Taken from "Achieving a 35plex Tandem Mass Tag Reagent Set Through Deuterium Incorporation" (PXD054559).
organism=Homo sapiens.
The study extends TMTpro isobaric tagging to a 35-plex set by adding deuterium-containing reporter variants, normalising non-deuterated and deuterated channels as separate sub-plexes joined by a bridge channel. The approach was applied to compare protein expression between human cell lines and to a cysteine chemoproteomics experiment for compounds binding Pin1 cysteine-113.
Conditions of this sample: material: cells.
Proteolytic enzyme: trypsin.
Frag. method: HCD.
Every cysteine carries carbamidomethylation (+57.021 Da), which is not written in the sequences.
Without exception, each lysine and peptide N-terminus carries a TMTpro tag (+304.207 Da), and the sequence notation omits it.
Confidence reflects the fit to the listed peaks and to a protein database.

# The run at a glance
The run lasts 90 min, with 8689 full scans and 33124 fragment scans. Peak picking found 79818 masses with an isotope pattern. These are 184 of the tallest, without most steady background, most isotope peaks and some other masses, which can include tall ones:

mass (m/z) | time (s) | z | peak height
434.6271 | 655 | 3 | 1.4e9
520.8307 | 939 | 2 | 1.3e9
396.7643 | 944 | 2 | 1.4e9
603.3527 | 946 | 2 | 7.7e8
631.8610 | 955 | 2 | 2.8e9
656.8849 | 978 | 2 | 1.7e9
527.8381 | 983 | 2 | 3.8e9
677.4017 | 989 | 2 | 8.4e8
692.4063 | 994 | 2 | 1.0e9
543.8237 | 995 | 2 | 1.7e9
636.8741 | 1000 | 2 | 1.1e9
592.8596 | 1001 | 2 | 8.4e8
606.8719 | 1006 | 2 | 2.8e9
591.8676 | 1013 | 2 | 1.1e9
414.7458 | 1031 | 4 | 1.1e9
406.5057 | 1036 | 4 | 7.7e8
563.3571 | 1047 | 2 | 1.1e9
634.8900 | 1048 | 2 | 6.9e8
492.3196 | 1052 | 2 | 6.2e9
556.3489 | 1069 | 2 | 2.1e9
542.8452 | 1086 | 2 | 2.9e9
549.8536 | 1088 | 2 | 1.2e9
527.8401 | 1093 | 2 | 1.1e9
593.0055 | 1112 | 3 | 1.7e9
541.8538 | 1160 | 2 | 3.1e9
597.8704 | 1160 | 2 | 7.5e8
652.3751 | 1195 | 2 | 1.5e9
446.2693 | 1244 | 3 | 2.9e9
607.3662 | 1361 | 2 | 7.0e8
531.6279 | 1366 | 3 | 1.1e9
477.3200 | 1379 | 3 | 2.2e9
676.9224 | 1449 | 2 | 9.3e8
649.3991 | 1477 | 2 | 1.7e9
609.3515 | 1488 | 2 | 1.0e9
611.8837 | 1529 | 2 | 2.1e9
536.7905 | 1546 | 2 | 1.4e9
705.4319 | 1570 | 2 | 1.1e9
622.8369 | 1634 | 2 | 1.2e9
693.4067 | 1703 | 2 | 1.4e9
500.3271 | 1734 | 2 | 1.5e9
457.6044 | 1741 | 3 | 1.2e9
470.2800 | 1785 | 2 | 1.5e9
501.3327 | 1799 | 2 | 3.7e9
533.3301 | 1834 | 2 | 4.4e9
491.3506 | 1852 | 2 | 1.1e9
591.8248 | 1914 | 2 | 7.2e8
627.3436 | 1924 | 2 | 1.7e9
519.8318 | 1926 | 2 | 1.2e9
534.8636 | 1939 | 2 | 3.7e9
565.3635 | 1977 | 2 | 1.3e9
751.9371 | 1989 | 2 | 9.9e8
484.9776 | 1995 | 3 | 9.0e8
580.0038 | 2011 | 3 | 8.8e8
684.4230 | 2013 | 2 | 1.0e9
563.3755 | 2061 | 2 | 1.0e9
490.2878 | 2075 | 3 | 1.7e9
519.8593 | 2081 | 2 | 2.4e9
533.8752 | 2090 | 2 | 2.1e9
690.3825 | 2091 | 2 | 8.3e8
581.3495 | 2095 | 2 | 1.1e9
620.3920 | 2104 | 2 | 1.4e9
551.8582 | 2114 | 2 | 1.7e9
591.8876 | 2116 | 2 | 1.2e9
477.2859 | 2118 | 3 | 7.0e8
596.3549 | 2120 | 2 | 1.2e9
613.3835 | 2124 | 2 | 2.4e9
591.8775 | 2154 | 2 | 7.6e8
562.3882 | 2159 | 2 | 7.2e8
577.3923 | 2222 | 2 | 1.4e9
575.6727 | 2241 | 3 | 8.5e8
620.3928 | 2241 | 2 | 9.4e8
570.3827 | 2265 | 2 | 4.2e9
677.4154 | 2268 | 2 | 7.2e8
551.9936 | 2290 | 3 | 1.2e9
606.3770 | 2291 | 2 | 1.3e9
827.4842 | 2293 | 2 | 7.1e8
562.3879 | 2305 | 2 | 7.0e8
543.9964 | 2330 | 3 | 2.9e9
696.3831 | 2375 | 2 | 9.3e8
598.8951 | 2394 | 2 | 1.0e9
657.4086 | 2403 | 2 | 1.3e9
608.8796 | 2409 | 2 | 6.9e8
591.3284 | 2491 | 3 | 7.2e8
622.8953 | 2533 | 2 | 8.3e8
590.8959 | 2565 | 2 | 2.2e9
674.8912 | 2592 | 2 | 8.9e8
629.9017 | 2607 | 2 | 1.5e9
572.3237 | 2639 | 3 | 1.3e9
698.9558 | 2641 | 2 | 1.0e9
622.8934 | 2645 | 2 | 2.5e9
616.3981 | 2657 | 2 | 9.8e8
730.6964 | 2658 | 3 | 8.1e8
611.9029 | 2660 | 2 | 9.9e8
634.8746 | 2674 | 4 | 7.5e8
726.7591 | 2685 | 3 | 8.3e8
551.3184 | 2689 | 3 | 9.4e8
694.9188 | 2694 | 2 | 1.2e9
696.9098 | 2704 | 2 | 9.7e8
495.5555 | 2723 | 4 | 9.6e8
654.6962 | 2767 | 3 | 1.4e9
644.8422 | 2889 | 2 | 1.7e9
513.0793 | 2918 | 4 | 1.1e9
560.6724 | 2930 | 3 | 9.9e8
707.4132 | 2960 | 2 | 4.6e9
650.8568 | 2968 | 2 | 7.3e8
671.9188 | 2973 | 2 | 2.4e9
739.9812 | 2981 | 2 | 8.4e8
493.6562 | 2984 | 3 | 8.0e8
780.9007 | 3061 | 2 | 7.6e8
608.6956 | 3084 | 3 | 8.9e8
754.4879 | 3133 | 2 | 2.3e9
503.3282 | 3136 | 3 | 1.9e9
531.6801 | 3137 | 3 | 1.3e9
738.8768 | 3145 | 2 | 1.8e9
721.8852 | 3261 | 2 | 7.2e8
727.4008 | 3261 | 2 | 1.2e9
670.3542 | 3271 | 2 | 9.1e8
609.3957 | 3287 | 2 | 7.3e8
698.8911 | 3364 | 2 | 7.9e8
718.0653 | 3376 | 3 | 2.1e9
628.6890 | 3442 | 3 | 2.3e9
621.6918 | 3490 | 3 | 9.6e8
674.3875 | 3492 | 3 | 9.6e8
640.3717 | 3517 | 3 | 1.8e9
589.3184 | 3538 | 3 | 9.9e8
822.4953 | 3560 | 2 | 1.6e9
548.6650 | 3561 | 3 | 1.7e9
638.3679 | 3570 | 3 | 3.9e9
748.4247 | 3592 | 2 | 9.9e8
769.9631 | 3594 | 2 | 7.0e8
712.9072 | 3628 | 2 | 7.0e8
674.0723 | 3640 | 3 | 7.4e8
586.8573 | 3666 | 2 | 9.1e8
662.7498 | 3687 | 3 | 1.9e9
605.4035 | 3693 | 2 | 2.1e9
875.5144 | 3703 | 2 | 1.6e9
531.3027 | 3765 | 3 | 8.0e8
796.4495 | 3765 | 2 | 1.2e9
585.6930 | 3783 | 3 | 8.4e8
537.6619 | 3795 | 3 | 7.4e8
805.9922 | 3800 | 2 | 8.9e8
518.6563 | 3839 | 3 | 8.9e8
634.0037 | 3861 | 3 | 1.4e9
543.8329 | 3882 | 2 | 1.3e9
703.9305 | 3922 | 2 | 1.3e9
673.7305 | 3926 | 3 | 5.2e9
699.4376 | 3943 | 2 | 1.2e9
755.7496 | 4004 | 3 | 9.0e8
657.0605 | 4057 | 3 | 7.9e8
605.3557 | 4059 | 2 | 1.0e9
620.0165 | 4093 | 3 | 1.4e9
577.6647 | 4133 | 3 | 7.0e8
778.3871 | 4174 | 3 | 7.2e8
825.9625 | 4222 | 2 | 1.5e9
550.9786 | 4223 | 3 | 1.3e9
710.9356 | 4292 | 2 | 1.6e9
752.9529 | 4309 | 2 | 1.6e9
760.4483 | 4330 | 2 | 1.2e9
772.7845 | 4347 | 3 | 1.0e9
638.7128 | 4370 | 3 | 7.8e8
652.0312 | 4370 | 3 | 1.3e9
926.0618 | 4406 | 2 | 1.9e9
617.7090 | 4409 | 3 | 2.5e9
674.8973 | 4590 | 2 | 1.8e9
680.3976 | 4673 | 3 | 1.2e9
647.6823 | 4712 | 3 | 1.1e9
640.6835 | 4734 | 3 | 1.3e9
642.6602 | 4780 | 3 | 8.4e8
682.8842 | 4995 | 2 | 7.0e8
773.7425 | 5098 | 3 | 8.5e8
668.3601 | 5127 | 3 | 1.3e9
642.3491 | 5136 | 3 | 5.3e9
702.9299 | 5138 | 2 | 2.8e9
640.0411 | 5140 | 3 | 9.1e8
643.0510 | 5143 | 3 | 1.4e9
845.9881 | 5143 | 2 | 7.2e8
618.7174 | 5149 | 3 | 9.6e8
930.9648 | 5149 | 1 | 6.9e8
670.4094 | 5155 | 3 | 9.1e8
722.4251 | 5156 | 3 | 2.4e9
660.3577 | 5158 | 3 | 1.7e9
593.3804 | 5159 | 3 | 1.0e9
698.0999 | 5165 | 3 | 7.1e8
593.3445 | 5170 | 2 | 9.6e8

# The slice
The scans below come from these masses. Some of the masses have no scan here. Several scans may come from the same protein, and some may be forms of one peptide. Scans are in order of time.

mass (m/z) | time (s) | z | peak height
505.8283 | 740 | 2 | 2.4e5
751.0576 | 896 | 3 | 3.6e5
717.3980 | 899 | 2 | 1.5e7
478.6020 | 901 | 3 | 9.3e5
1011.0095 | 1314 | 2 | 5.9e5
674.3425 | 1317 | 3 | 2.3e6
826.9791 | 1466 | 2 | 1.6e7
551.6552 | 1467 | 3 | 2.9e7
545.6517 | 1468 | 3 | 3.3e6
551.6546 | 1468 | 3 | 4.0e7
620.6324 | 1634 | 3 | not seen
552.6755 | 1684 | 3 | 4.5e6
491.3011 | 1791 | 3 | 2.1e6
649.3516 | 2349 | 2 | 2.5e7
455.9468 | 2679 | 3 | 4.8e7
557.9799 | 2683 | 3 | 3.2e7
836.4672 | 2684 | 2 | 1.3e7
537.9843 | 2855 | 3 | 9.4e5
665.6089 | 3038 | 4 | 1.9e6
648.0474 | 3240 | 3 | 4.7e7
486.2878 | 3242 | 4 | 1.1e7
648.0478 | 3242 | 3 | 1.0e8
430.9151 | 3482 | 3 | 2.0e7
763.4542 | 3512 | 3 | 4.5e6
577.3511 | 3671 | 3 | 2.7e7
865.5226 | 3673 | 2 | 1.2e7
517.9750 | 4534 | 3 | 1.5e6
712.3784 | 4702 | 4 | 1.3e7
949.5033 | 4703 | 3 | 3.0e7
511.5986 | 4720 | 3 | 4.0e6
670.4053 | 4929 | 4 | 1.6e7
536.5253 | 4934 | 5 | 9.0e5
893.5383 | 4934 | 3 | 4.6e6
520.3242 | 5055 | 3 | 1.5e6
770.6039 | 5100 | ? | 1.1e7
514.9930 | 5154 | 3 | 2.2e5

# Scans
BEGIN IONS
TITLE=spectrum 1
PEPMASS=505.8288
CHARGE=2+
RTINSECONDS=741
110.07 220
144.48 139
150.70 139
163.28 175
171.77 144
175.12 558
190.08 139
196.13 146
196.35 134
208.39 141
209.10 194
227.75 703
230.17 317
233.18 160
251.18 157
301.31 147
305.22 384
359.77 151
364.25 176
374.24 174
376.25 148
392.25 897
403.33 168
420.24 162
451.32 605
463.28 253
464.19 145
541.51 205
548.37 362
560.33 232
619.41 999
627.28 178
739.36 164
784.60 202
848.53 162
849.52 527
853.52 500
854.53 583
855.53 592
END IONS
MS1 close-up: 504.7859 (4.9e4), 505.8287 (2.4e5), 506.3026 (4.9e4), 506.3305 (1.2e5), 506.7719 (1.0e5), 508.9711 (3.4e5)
Ion assignments: no assignments
Putative IDs: none found

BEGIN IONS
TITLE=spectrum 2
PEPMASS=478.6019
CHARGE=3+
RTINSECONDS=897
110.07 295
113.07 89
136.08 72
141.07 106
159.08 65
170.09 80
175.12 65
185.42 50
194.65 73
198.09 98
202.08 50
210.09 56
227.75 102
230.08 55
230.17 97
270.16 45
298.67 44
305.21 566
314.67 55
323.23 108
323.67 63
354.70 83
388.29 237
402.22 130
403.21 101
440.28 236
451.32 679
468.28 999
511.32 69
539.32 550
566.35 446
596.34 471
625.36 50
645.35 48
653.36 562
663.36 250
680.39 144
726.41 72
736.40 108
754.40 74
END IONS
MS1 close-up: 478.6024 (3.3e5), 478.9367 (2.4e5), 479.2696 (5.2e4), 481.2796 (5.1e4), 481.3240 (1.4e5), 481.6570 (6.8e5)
Ion assignments: 451.32 -> y1, 566.35 -> y2, 680.39 -> y3, 468.28 -> b1, 539.32 -> b2, 596.34 -> b3, 653.36 -> b4, 754.40 -> b5, 663.36 -> y3-NH3, 736.40 -> b5-H2O, 440.28 -> a1, 511.32 -> a2, 625.36 -> a4, 726.41 -> a5, 141.07 -> internal GT-H2O, 159.08 -> internal GT, 202.08 -> internal ND-CO, 230.08 -> internal ND, 136.08 -> imm. Y, 305.21 -> cleaved tag
Putative IDs:
* YAGGTNDK, 99%
From: Heme-binding protein 1 (HEBP1, Q9NRV9)

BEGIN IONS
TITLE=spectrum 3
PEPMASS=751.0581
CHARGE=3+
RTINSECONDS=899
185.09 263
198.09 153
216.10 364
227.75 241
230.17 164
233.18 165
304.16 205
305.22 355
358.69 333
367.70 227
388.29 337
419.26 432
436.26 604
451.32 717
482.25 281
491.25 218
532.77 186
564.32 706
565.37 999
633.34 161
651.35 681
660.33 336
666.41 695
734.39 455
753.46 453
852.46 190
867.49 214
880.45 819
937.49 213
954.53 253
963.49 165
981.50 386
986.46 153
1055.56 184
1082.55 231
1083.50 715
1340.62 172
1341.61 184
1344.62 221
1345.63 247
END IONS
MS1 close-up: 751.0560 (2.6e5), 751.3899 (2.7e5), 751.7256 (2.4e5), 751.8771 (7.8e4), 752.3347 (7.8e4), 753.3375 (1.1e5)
Ion assignments: 451.32 -> y1, 565.37 -> y2, 666.41 -> y3, 753.46 -> y4, 867.49 -> y5, 954.53 -> y6, 1055.56 -> y7, 436.26 -> b1, 564.32 -> b2, 651.35 -> b3, 880.45 -> b5, 981.50 -> b6, 1082.55 -> b7, 937.49 -> y6-NH3, 633.34 -> b3-H2O, 734.39 -> b4-H2O, 963.49 -> b6-H2O, 852.46 -> a5, 198.09 -> internal QS-H2O, 216.10 -> internal QS, 305.22 -> cleaved tag
Putative IDs:
* MQSTQTTNTSNSTNK, 99%
From: Terminal nucleotidyltransferase 4B (TENT4B, Q8NDF8)

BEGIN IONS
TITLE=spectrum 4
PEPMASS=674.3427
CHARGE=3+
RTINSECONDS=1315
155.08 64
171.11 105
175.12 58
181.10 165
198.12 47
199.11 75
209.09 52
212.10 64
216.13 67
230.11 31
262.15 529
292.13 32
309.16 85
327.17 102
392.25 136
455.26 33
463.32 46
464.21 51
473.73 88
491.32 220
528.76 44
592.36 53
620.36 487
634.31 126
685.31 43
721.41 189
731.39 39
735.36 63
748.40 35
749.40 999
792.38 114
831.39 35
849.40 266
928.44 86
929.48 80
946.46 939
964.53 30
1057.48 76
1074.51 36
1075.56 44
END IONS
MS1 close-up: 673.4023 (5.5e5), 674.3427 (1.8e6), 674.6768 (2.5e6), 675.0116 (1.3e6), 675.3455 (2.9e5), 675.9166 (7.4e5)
Ion assignments: 175.12 -> y1, 262.15 -> y2, 464.21 -> y4, 634.31 -> y6, 735.36 -> y7, 792.38 -> y8, 849.40 -> y9, 946.46 -> y10, 473.73 -> y10++, 1074.51 -> y11, 392.25 -> b1, 491.32 -> b2, 620.36 -> b3, 749.40 -> b4, 1075.56 -> b7, 831.39 -> y9-H2O, 928.44 -> y10-H2O, 1057.48 -> y11-NH3, 528.76 -> y11-H2O++, 731.39 -> b4-H2O, 929.48 -> b6-H2O, 463.32 -> a2, 592.36 -> a3, 721.41 -> a4, 155.08 -> internal PG, 171.11 -> internal GL, 181.10 -> internal PT-H2O, 199.11 -> internal PT, 212.10 -> internal PGG, 230.11 -> internal TQ, 309.16 -> internal PTQ-H2O, 327.17 -> internal PTQ
Putative IDs:
* SVEEPTQPGGTGLSDSR, 99%
From: Kinesin light chain 2 (KLC2, Q9H0B6)

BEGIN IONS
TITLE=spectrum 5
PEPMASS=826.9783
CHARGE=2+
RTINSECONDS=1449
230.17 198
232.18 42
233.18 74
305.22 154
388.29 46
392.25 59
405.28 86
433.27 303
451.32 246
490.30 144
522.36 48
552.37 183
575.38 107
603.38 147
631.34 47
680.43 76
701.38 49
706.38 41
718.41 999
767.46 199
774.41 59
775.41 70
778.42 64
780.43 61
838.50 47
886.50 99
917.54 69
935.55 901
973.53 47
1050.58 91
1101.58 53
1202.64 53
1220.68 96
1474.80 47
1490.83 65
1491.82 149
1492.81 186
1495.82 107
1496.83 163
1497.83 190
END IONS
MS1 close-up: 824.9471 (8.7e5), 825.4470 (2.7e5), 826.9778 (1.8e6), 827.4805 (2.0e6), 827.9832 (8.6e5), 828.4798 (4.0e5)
Ion assignments: 451.32 -> y1, 552.37 -> y2, 680.43 -> y3, 767.46 -> y4, 838.50 -> y5, 935.55 -> y6, 1050.58 -> y7, 1220.68 -> y9, 433.27 -> b1, 490.30 -> b2, 603.38 -> b3, 718.41 -> b4, 886.50 -> b6, 973.53 -> b7, 1101.58 -> b8, 1202.64 -> b9, 917.54 -> y6-H2O, 701.38 -> b4-NH3, 405.28 -> a1, 575.38 -> a3, 305.22 -> cleaved tag
Putative IDs:
* QGLDPASQTK, 99%
From: Kinesin light chain 2 (KLC2, Q9H0B6)

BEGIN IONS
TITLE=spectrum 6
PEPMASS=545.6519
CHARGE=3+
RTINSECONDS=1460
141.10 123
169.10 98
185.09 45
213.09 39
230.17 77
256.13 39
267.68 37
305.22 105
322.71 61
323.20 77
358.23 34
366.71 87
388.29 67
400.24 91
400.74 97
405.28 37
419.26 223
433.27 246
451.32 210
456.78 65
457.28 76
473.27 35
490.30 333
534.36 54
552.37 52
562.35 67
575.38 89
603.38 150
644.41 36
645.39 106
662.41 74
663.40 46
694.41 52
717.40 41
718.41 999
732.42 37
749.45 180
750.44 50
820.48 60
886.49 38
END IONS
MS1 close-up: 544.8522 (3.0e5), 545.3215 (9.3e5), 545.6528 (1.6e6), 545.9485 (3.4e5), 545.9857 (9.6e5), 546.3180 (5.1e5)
Relative to scan 5, this peptide measures about 18.01 Da lighter. Recurring here: that scan's b1, b2, b3, b4, b6 and y1. Moved by the same mass: scan 5's y2 to 534.36, y3 to 662.41, y4 to 749.45, y5 to 820.48.
Ion assignments: 451.32 -> y1, 534.36 -> y2, 267.68 -> y2++, 662.41 -> y3, 749.45 -> y4, 820.48 -> y5, 433.27 -> b1, 490.30 -> b2, 603.38 -> b3, 718.41 -> b4, 886.49 -> b6, 644.41 -> y3-H2O, 645.39 -> y3-NH3, 322.71 -> y3-H2O++, 323.20 -> y3-NH3++, 732.42 -> y4-NH3, 366.71 -> y4-NH3++, 473.27 -> b2-NH3, 405.28 -> a1, 575.38 -> a3, 141.10 -> internal PA-CO, 169.10 -> internal PA, 185.09 -> internal DP-CO, 213.09 -> internal DP, 256.13 -> internal PAS, 305.22 -> cleaved tag
Putative IDs:
* QGLDPASQT(-18.01)K, 80%
* QGLDPAS(-18.01)QTK, 5%
From: Kinesin light chain 2 (KLC2, Q9H0B6)

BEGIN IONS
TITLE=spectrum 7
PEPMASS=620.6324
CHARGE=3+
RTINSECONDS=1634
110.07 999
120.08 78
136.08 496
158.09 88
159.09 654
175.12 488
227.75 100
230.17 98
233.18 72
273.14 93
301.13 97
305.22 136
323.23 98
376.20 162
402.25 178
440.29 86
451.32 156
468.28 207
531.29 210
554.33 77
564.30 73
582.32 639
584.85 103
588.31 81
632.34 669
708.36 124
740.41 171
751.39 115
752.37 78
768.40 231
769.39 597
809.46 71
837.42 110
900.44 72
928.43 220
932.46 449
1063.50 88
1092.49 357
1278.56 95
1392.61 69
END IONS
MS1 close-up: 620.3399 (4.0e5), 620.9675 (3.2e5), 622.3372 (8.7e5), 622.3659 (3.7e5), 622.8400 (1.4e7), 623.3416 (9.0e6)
Ion assignments: 175.12 -> y1, 402.25 -> y3, 531.29 -> y4, 632.34 -> y5, 769.39 -> y6, 932.46 -> y7, 1092.49 -> y8, 1278.56 -> y9, 1392.61 -> y10, 468.28 -> b1, 582.32 -> b2, 768.40 -> b3, 928.43 -> b4, 158.09 -> y1-NH3, 752.37 -> y6-NH3, 376.20 -> y6-H2O++, 440.29 -> a1, 554.33 -> a2, 740.41 -> a3, 900.44 -> a4, 273.14 -> internal NW-CO, 301.13 -> internal NW, 110.07 -> imm. H, 136.08 -> imm. Y, 159.09 -> imm. W, 305.22 -> cleaved tag
Putative IDs:
* YNWCYHTEVQR, 99%
From: Choline dehydrogenase, mitochondrial (CHDH, Q8NE62)

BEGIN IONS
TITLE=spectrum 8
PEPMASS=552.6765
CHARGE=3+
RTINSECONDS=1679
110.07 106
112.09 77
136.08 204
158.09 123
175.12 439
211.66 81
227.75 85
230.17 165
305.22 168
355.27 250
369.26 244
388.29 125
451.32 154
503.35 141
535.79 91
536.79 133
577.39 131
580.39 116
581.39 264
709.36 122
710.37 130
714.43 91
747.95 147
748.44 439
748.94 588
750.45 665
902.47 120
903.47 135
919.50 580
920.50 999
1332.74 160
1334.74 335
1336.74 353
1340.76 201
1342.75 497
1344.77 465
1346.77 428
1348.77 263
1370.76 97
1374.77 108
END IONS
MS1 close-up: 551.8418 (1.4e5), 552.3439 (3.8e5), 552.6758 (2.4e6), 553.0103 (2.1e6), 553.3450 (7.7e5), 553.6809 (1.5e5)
Ion assignments: 175.12 -> y1, 709.36 -> y7, 919.50 -> y9, 369.26 -> b1++, 158.09 -> y1-NH3, 902.47 -> y9-NH3, 112.09 -> imm. R-NH3, 136.08 -> imm. Y, 305.22 -> cleaved tag, 903.47 -> y9-NH3 13C
Putative IDs:
* KPLGVGYSAR, 90%
From: Exonuclease 3'-5' domain-containing protein 2 (EXD2, Q9NVH0)

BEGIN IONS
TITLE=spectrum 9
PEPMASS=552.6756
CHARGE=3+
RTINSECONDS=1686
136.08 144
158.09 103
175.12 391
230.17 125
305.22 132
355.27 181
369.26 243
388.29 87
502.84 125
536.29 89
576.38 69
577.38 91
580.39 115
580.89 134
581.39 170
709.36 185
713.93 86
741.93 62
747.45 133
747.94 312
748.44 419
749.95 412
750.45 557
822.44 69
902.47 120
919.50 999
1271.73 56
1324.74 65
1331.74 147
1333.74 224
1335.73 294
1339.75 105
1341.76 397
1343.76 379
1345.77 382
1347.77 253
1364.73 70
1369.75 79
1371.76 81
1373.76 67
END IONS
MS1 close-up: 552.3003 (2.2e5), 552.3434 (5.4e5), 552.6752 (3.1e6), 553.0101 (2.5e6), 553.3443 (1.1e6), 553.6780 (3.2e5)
The same precursor as scan 8 and at about the same time. Recurring here: scan 8's b1++, y1, y7 and y9.
Ion assignments: 175.12 -> y1, 709.36 -> y7, 822.44 -> y8, 919.50 -> y9, 369.26 -> b1++, 502.84 -> b4++, 580.89 -> b6++, 158.09 -> y1-NH3, 902.47 -> y9-NH3, 136.08 -> imm. Y, 305.22 -> cleaved tag, 581.39 -> b6++ 13C
Putative IDs:
* KPLGVGYSAR, 99%
From: Exonuclease 3'-5' domain-containing protein 2 (EXD2, Q9NVH0)

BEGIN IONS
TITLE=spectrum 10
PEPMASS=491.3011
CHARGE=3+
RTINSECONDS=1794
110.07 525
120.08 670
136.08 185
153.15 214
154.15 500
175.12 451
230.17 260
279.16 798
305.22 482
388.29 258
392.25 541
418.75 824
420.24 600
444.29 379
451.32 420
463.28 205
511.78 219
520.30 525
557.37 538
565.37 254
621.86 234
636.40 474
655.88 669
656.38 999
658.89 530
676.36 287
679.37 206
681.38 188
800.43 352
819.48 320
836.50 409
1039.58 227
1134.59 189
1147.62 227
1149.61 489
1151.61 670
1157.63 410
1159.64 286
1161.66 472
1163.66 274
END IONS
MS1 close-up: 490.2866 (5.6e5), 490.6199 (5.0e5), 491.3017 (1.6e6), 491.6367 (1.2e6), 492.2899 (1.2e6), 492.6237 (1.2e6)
Ion assignments: 451.32 -> y1, 565.37 -> y2, 636.40 -> y3, 836.50 -> b4, 418.75 -> b4++, 557.37 -> b2-NH3, 819.48 -> b4-NH3, 120.08 -> imm. F, 305.22 -> cleaved tag
Putative IDs:
* RLFDANK, 95%
From: Spectrin beta chain, non-erythrocytic 1 (SPTBN1, Q01082) (or a close relative)

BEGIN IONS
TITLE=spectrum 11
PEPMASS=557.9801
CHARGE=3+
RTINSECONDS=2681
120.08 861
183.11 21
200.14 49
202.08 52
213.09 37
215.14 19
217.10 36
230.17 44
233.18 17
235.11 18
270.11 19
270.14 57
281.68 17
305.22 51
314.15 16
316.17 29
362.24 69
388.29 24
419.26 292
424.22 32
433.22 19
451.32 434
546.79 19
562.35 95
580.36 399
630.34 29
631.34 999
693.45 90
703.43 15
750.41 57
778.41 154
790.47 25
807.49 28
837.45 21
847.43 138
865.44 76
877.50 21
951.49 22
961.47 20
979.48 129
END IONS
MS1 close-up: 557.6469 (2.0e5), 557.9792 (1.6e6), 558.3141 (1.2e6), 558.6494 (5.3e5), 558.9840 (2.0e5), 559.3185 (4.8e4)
Ion assignments: 451.32 -> y1, 580.36 -> y2, 693.45 -> y3, 807.49 -> y4, 362.24 -> b1, 419.26 -> b2, 631.34 -> b4, 778.41 -> b5, 865.44 -> b6, 979.48 -> b7, 562.35 -> y2-H2O, 281.68 -> y2-H2O++, 790.47 -> y4-NH3, 877.50 -> y5-NH3, 847.43 -> b6-H2O, 961.47 -> b7-H2O, 750.41 -> a5, 837.45 -> a6, 951.49 -> a7, 202.08 -> internal SN, 213.09 -> internal PD, 217.10 -> internal FS-H2O, 235.11 -> internal FS, 270.11 -> internal GPD, 120.08 -> imm. F, 305.22 -> cleaved tag
Putative IDs:
* GGPDFSNLEK, 99%
From: NudC domain-containing protein 2 (NUDCD2, Q8WVJ2)

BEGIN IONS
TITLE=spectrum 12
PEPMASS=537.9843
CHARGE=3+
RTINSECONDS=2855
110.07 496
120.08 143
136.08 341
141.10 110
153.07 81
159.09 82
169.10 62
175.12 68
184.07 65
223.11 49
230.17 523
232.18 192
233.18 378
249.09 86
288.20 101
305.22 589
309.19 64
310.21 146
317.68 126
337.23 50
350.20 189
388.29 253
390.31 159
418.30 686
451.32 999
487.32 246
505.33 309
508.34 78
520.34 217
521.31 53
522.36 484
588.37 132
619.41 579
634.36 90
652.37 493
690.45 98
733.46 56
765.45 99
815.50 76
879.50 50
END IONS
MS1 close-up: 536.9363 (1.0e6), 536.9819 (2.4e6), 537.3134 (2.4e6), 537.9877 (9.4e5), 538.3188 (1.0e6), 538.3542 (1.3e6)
Ion assignments: 451.32 -> y1, 522.36 -> y2, 619.41 -> y3, 310.21 -> y3++, 733.46 -> y4, 418.30 -> b1, 505.33 -> b2, 652.37 -> b3, 765.45 -> b4, 879.50 -> b5, 487.32 -> b2-H2O, 588.37 -> b3-CH4SO, 634.36 -> b3-H2O, 815.50 -> b5-CH4SO, 390.31 -> a1, 141.10 -> internal PA-CO, 169.10 -> internal PA, 305.22 -> cleaved tag
Putative IDs:
* ISM(+15.99)INNPAK, 99%
From: UDP-glucose:glycoprotein glucosyltransferase 1 (UGGT1, Q9NYU2)

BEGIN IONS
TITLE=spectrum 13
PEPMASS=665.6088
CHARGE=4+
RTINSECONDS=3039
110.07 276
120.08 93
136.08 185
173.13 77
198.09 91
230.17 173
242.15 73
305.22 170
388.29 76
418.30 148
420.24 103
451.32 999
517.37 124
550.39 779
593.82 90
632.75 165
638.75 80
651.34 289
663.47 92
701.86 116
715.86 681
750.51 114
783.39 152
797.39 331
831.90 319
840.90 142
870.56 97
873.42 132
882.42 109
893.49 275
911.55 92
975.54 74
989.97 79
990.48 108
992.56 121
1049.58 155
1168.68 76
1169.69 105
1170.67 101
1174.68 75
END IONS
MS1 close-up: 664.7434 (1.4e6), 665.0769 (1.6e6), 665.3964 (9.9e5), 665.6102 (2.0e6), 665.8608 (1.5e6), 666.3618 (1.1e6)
Ion assignments: 451.32 -> y1, 550.39 -> y2, 663.47 -> y3, 750.51 -> y4, 418.30 -> b1, 517.37 -> b2, 893.49 -> b6, 992.56 -> b7, 1049.58 -> b8, 593.82 -> b9++, 651.34 -> b10++, 715.86 -> b11++, 797.39 -> b12++, 840.90 -> b13++, 831.90 -> b13-H2O++, 882.42 -> b14-H2O++, 989.97 -> b16-H2O++, 110.07 -> imm. H, 136.08 -> imm. Y, 305.22 -> cleaved tag, 990.48 -> b16-H2O++ 13C
Putative IDs:
* IVSSSDVGHDEYSTQSLVK, 99%
From: Spectrin beta chain, non-erythrocytic 1 (SPTBN1, Q01082)

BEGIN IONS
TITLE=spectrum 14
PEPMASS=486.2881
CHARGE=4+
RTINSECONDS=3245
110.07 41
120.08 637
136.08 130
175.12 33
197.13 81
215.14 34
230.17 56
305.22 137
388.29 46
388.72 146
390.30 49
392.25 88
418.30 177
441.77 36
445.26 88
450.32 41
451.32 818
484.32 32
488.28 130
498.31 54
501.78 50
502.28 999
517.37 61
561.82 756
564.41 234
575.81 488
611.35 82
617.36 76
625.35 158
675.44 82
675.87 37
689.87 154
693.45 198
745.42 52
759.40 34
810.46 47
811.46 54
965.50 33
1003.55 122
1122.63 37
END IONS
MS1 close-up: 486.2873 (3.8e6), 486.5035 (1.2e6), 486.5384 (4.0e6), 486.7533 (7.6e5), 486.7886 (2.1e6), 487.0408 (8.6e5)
Ion assignments: 451.32 -> y1, 564.41 -> y2, 693.45 -> y3, 388.72 -> b4++, 445.26 -> b5++, 1003.55 -> b6, 502.28 -> b6++, 575.81 -> b7++, 625.35 -> b8++, 689.87 -> b9++, 675.44 -> y3-H2O, 759.40 -> b4-NH3, 120.08 -> imm. F, 305.22 -> cleaved tag
Putative IDs:
* GREEINFVEIK, 99%
From: Proline-rich protein PRCC (PRCC, Q92733)

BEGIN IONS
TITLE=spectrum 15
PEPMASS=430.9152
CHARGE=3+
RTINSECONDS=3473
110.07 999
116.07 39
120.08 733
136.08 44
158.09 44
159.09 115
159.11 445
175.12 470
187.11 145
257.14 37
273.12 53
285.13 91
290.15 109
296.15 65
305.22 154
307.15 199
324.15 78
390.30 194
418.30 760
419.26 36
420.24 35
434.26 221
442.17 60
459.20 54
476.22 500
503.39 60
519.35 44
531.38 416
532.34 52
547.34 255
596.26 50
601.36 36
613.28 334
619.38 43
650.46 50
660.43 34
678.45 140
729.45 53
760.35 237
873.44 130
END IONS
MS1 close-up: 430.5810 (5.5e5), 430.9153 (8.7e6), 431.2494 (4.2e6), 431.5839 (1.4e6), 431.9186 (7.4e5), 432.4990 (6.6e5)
Ion assignments: 175.12 -> y1, 290.15 -> y2, 476.22 -> y3, 613.28 -> y4, 307.15 -> y4++, 760.35 -> y5, 873.44 -> y6, 418.30 -> b1, 531.38 -> b2, 678.45 -> b3, 158.09 -> y1-NH3, 273.12 -> y2-NH3, 459.20 -> y3-NH3, 596.26 -> y4-NH3, 390.30 -> a1, 503.39 -> a2, 650.46 -> a3, 257.14 -> internal FH-CO, 285.13 -> internal FH, 296.15 -> internal HW-CO, 324.15 -> internal HW, 110.07 -> imm. H, 120.08 -> imm. F, 159.09 -> imm. W, 305.22 -> cleaved tag
Putative IDs:
* LIFHWDR, 99%
From: DNA repair protein RAD51 homolog 3 (RAD51C, O43502)

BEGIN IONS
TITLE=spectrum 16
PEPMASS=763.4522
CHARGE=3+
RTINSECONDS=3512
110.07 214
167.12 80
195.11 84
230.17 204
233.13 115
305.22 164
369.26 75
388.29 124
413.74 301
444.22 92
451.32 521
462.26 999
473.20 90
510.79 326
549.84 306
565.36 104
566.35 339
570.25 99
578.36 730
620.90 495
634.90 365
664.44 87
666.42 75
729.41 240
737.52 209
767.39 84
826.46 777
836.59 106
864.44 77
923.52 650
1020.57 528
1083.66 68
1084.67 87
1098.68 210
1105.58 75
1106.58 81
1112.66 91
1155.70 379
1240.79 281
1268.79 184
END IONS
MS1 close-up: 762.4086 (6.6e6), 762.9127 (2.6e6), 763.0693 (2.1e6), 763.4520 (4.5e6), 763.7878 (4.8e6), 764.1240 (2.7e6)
Ion assignments: 451.32 -> y1, 566.35 -> y2, 729.41 -> y3, 826.46 -> y4, 413.74 -> y4++, 923.52 -> y5, 462.26 -> y5++, 1020.57 -> y6, 510.79 -> y6++, 737.52 -> b1, 369.26 -> b1++, 836.59 -> b2, 1098.68 -> b4, 549.84 -> b4++, 1155.70 -> b5, 578.36 -> b5++, 1268.79 -> b6, 634.90 -> b6++, 1240.79 -> a6, 167.12 -> internal PP-CO, 195.11 -> internal PP, 473.20 -> internal PPYD, 570.25 -> internal PPPYD, 305.22 -> cleaved tag
Putative IDs:
* KVFDGIPPPYDK, 99%
From: Large ribosomal subunit protein uL13 (RPL13A, P40429) (or a close relative)

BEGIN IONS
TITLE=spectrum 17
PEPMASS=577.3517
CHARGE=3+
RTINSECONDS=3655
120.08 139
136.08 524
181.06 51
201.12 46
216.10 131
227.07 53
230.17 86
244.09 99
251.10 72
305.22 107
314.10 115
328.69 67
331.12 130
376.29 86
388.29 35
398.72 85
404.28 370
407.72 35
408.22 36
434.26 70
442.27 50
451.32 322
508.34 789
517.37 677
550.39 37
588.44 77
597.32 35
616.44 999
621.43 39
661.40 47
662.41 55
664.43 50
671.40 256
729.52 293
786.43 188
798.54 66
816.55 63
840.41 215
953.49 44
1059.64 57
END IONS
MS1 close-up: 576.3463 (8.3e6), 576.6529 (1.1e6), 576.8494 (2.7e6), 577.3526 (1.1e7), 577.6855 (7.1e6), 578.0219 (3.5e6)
Ion assignments: 451.32 -> y1, 508.34 -> y2, 671.40 -> y3, 786.43 -> y4, 404.28 -> b1, 517.37 -> b2, 616.44 -> b3, 729.52 -> b4, 816.55 -> b5, 1059.64 -> b7, 798.54 -> b5-H2O, 376.29 -> a1, 588.44 -> a3, 201.12 -> internal LS, 216.10 -> internal SQ, 244.09 -> internal QD, 331.12 -> internal SQD, 136.08 -> imm. Y, 305.22 -> cleaved tag
Putative IDs:
* VLVLSQDYGK, 99%
From: Spectrin beta chain, non-erythrocytic 1 (SPTBN1, Q01082)

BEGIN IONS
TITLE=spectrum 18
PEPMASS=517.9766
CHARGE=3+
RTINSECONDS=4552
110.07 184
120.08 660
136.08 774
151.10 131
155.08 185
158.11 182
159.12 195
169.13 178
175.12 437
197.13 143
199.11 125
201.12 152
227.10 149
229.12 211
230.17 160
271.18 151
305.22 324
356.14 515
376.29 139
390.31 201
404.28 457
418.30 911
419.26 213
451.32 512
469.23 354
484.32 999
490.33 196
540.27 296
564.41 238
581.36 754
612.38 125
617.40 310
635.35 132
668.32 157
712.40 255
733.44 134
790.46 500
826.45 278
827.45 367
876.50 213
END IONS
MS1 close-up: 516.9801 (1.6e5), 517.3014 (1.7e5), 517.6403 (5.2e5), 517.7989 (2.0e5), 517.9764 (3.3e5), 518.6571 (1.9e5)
Ion assignments: 175.12 -> y1, 484.32 -> y4, 612.38 -> y5, 418.30 -> b1, 581.36 -> b2, 712.40 -> b3, 826.45 -> b4, 271.18 -> y2-NH3, 390.31 -> a1, 136.08 -> imm. Y, 305.22 -> cleaved tag, 827.45 -> b4 13C
Putative IDs:
* LYMNLQPVLR with an M+1 precursor, 99%
From: FERM domain-containing protein 6 (FRMD6, Q96NE9)

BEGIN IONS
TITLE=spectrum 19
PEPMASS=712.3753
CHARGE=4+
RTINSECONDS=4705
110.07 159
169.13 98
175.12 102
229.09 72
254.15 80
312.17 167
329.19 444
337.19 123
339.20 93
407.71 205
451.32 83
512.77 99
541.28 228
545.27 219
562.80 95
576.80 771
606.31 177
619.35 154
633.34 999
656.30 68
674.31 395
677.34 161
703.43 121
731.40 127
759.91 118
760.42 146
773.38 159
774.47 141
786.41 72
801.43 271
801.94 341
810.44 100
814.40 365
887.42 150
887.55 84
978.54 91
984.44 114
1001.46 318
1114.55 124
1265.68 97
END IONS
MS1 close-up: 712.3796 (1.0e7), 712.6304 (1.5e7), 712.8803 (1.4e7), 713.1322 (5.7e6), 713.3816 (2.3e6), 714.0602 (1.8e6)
Ion assignments: 175.12 -> y1, 329.19 -> y3, 545.27 -> y5, 674.31 -> y6, 773.38 -> y7, 887.42 -> y8, 1001.46 -> y9, 1114.55 -> y10, 606.31 -> b3, 677.34 -> b4, 814.40 -> b5, 407.71 -> b5++, 512.77 -> b7++, 541.28 -> b8++, 576.80 -> b9++, 1265.68 -> b10, 633.34 -> b10++, 731.40 -> b12++, 759.91 -> b13++, 810.44 -> b14++, 312.17 -> y3-NH3, 656.30 -> y6-H2O, 984.44 -> y9-NH3, 801.43 -> b14-H2O++, 786.41 -> a5, 229.09 -> internal NN, 254.15 -> internal PVG, 339.20 -> internal PLGA, 110.07 -> imm. H, 760.42 -> b13++ 13C, 801.94 -> b14-H2O++ 13C
Putative IDs:
* EGDAHPLGALPVGTLINNVESEPGR, 90%
From: Large ribosomal subunit protein uL2m (MRPL2, Q5T653)

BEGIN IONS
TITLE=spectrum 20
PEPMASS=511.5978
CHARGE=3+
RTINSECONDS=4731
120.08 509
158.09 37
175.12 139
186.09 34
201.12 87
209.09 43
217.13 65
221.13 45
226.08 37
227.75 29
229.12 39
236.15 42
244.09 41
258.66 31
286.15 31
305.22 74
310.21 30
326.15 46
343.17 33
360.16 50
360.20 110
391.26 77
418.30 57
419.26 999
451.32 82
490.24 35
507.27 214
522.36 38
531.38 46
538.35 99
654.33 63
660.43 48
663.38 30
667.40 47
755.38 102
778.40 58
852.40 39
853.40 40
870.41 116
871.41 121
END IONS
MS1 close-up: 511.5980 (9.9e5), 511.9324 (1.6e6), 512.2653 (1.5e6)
Ion assignments: 175.12 -> y1, 360.20 -> y3, 507.27 -> y4, 654.33 -> y5, 755.38 -> y6, 870.41 -> y7, 419.26 -> b1, 663.38 -> b3, 778.40 -> b4, 158.09 -> y1-NH3, 286.15 -> y2-NH3, 343.17 -> y3-NH3, 490.24 -> y4-NH3, 852.40 -> y7-H2O, 391.26 -> a1, 186.09 -> internal GQ, 360.16 -> internal PFD, 120.08 -> imm. F, 305.22 -> cleaved tag, 853.40 -> y7-H2O 13C, 871.41 -> y7 13C
Putative IDs:
* NPFDTFFGQR, 99%
From: DnaJ homolog subfamily B member 1 (DNAJB1, P25685)

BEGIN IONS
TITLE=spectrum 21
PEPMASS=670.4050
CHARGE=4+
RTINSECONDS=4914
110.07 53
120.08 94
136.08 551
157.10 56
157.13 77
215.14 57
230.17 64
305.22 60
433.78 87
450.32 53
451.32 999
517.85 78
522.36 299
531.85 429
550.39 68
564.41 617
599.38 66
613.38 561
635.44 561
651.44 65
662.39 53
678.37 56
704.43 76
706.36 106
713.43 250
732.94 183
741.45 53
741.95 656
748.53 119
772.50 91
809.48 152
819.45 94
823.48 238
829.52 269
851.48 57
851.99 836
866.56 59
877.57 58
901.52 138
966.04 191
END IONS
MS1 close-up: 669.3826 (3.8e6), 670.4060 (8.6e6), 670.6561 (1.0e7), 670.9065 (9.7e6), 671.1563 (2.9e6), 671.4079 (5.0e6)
Ion assignments: 451.32 -> y1, 564.41 -> y2, 635.44 -> y3, 748.53 -> y4, 877.57 -> y5, 866.56 -> b2, 433.78 -> b2++, 531.85 -> b4++, 613.38 -> b5++, 713.43 -> b7++, 741.95 -> b8++, 823.48 -> b9++, 851.99 -> b10++, 901.52 -> b11++, 966.04 -> b12++, 704.43 -> b7-H2O++, 732.94 -> b8-H2O++, 157.10 -> internal GV, 136.08 -> imm. Y, 305.22 -> cleaved tag
Putative IDs:
* KEPVYLSGYGVELAIK, 99%
From: UDP-glucose:glycoprotein glucosyltransferase 1 (UGGT1, Q9NYU2)

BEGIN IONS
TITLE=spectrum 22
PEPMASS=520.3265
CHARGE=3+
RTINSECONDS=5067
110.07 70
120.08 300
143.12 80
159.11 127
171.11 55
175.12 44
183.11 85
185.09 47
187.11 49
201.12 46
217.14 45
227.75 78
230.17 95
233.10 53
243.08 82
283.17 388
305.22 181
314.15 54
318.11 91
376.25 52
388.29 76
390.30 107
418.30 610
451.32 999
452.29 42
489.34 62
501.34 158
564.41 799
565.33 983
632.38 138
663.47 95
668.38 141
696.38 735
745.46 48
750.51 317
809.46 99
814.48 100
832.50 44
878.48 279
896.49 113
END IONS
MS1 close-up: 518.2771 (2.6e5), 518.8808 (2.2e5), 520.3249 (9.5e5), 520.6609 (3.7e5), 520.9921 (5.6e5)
Ion assignments: 451.32 -> y1, 564.41 -> y2, 663.47 -> y3, 750.51 -> y4, 418.30 -> b1, 565.33 -> b2, 696.38 -> b3, 809.46 -> b4, 896.49 -> b5, 501.34 -> b2-CH4SO, 632.38 -> b3-CH4SO, 745.46 -> b4-CH4SO, 832.50 -> b5-CH4SO, 878.48 -> b5-H2O, 390.30 -> a1, 668.38 -> a3, 159.11 -> internal SV-CO, 183.11 -> internal LS-H2O, 187.11 -> internal SV, 201.12 -> internal LS, 305.22 -> cleaved tag
Putative IDs:
* IM(+15.99)MLSVLK, 99%
From: UDP-glucose:glycoprotein glucosyltransferase 1 (UGGT1, Q9NYU2)

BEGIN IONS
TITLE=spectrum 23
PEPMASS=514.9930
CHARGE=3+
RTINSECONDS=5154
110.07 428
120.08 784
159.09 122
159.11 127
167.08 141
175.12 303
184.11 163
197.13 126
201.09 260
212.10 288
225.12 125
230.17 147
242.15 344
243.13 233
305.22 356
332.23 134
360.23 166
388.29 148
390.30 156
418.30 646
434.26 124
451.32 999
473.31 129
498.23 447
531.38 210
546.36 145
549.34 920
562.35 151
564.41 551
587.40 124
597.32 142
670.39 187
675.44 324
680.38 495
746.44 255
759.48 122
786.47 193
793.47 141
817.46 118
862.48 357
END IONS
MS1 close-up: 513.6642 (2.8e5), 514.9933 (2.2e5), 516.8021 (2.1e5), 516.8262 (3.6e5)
Compared with scan 22, the neutral mass is about 16.00 Da lighter. The peaks in common include that scan's b1, y1 and y2. Moved by the same mass: scan 22's b2 to 549.34, b3 to 680.38, b4 to 793.47.
Ion assignments: 451.32 -> y1, 564.41 -> y2, 418.30 -> b1, 549.34 -> b2, 680.38 -> b3, 793.47 -> b4, 862.48 -> b5-H2O, 390.30 -> a1, 305.22 -> cleaved tag
Putative IDs:
* IMMLSVLK, 99%
From: UDP-glucose:glycoprotein glucosyltransferase 1 (UGGT1, Q9NYU2)

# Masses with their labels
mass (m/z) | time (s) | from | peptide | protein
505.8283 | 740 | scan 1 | unknown | -
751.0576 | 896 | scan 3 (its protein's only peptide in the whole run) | MQSTQTTNTSNSTNK | TENT4B (rests on one peptide)
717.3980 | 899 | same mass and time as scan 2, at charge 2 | YAGGTNDK | HEBP1
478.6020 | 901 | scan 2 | YAGGTNDK | HEBP1
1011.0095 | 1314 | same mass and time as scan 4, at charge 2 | SVEEPTQPGGTGLSDSR | KLC2
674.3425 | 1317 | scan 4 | SVEEPTQPGGTGLSDSR | KLC2
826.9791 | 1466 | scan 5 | QGLDPASQTK | KLC2
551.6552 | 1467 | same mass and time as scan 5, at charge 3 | QGLDPASQTK | KLC2
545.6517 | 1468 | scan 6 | QGLDPASQT(-18.01)K (site uncertain) | KLC2
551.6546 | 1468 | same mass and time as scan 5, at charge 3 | QGLDPASQTK | KLC2
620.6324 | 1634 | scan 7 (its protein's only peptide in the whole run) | YNWCYHTEVQR | CHDH (rests on one peptide)
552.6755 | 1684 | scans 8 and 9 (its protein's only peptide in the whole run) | KPLGVGYSAR | EXD2 (rests on one peptide)
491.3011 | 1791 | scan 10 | RLFDANK | SPTBN1 (or a close relative)
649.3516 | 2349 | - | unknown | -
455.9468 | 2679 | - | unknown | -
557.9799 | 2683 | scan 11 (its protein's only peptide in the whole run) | GGPDFSNLEK | NUDCD2 (rests on one peptide)
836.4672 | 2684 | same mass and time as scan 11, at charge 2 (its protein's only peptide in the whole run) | GGPDFSNLEK | NUDCD2 (rests on one peptide)
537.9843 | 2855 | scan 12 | ISM(+15.99)INNPAK | UGGT1
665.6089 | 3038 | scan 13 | IVSSSDVGHDEYSTQSLVK | SPTBN1
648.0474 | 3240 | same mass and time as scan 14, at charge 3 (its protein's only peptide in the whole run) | GREEINFVEIK | PRCC (rests on one peptide)
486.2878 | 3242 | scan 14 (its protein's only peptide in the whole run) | GREEINFVEIK | PRCC (rests on one peptide)
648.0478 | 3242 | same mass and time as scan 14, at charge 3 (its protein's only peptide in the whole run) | GREEINFVEIK | PRCC (rests on one peptide)
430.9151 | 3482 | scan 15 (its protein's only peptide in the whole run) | LIFHWDR | RAD51C (rests on one peptide)
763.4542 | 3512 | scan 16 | KVFDGIPPPYDK | RPL13A (or a close relative)
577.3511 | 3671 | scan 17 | VLVLSQDYGK | SPTBN1
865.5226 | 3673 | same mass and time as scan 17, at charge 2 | VLVLSQDYGK | SPTBN1
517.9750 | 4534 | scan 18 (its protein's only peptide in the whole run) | LYMNLQPVLR with an M+1 precursor | FRMD6 (rests on one peptide)
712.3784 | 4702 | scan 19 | EGDAHPLGALPVGTLINNVESEPGR | MRPL2
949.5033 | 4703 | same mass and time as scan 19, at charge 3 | EGDAHPLGALPVGTLINNVESEPGR | MRPL2
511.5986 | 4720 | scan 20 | NPFDTFFGQR | DNAJB1
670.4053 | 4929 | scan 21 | KEPVYLSGYGVELAIK | UGGT1
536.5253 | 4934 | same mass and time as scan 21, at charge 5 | KEPVYLSGYGVELAIK | UGGT1
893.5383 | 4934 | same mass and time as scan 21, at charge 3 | KEPVYLSGYGVELAIK | UGGT1
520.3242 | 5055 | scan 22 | IM(+15.99)MLSVLK | UGGT1
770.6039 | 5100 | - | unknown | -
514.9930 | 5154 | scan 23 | IMMLSVLK | UGGT1

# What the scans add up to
- Scans 4, 5 and 6: 2 peptides of Kinesin light chain 2 (KLC2, Q9H0B6). These scans cover residues 481-490 and 589-605 of its 622 residues.
- Scans 10, 13 and 17: 3 peptides of Spectrin beta chain, non-erythrocytic 1 (SPTBN1, Q01082). These scans cover residues 549-558, 766-784 and 1375-1381 of its 2364 residues. 1 of the peptides could also come from a close relative.
- Scans 12, 21, 22 and 23: 3 peptides of UDP-glucose:glycoprotein glucosyltransferase 1 (UGGT1, Q9NYU2). These scans cover residues 236-251, 793-801 and 1273-1280 of its 1555 residues.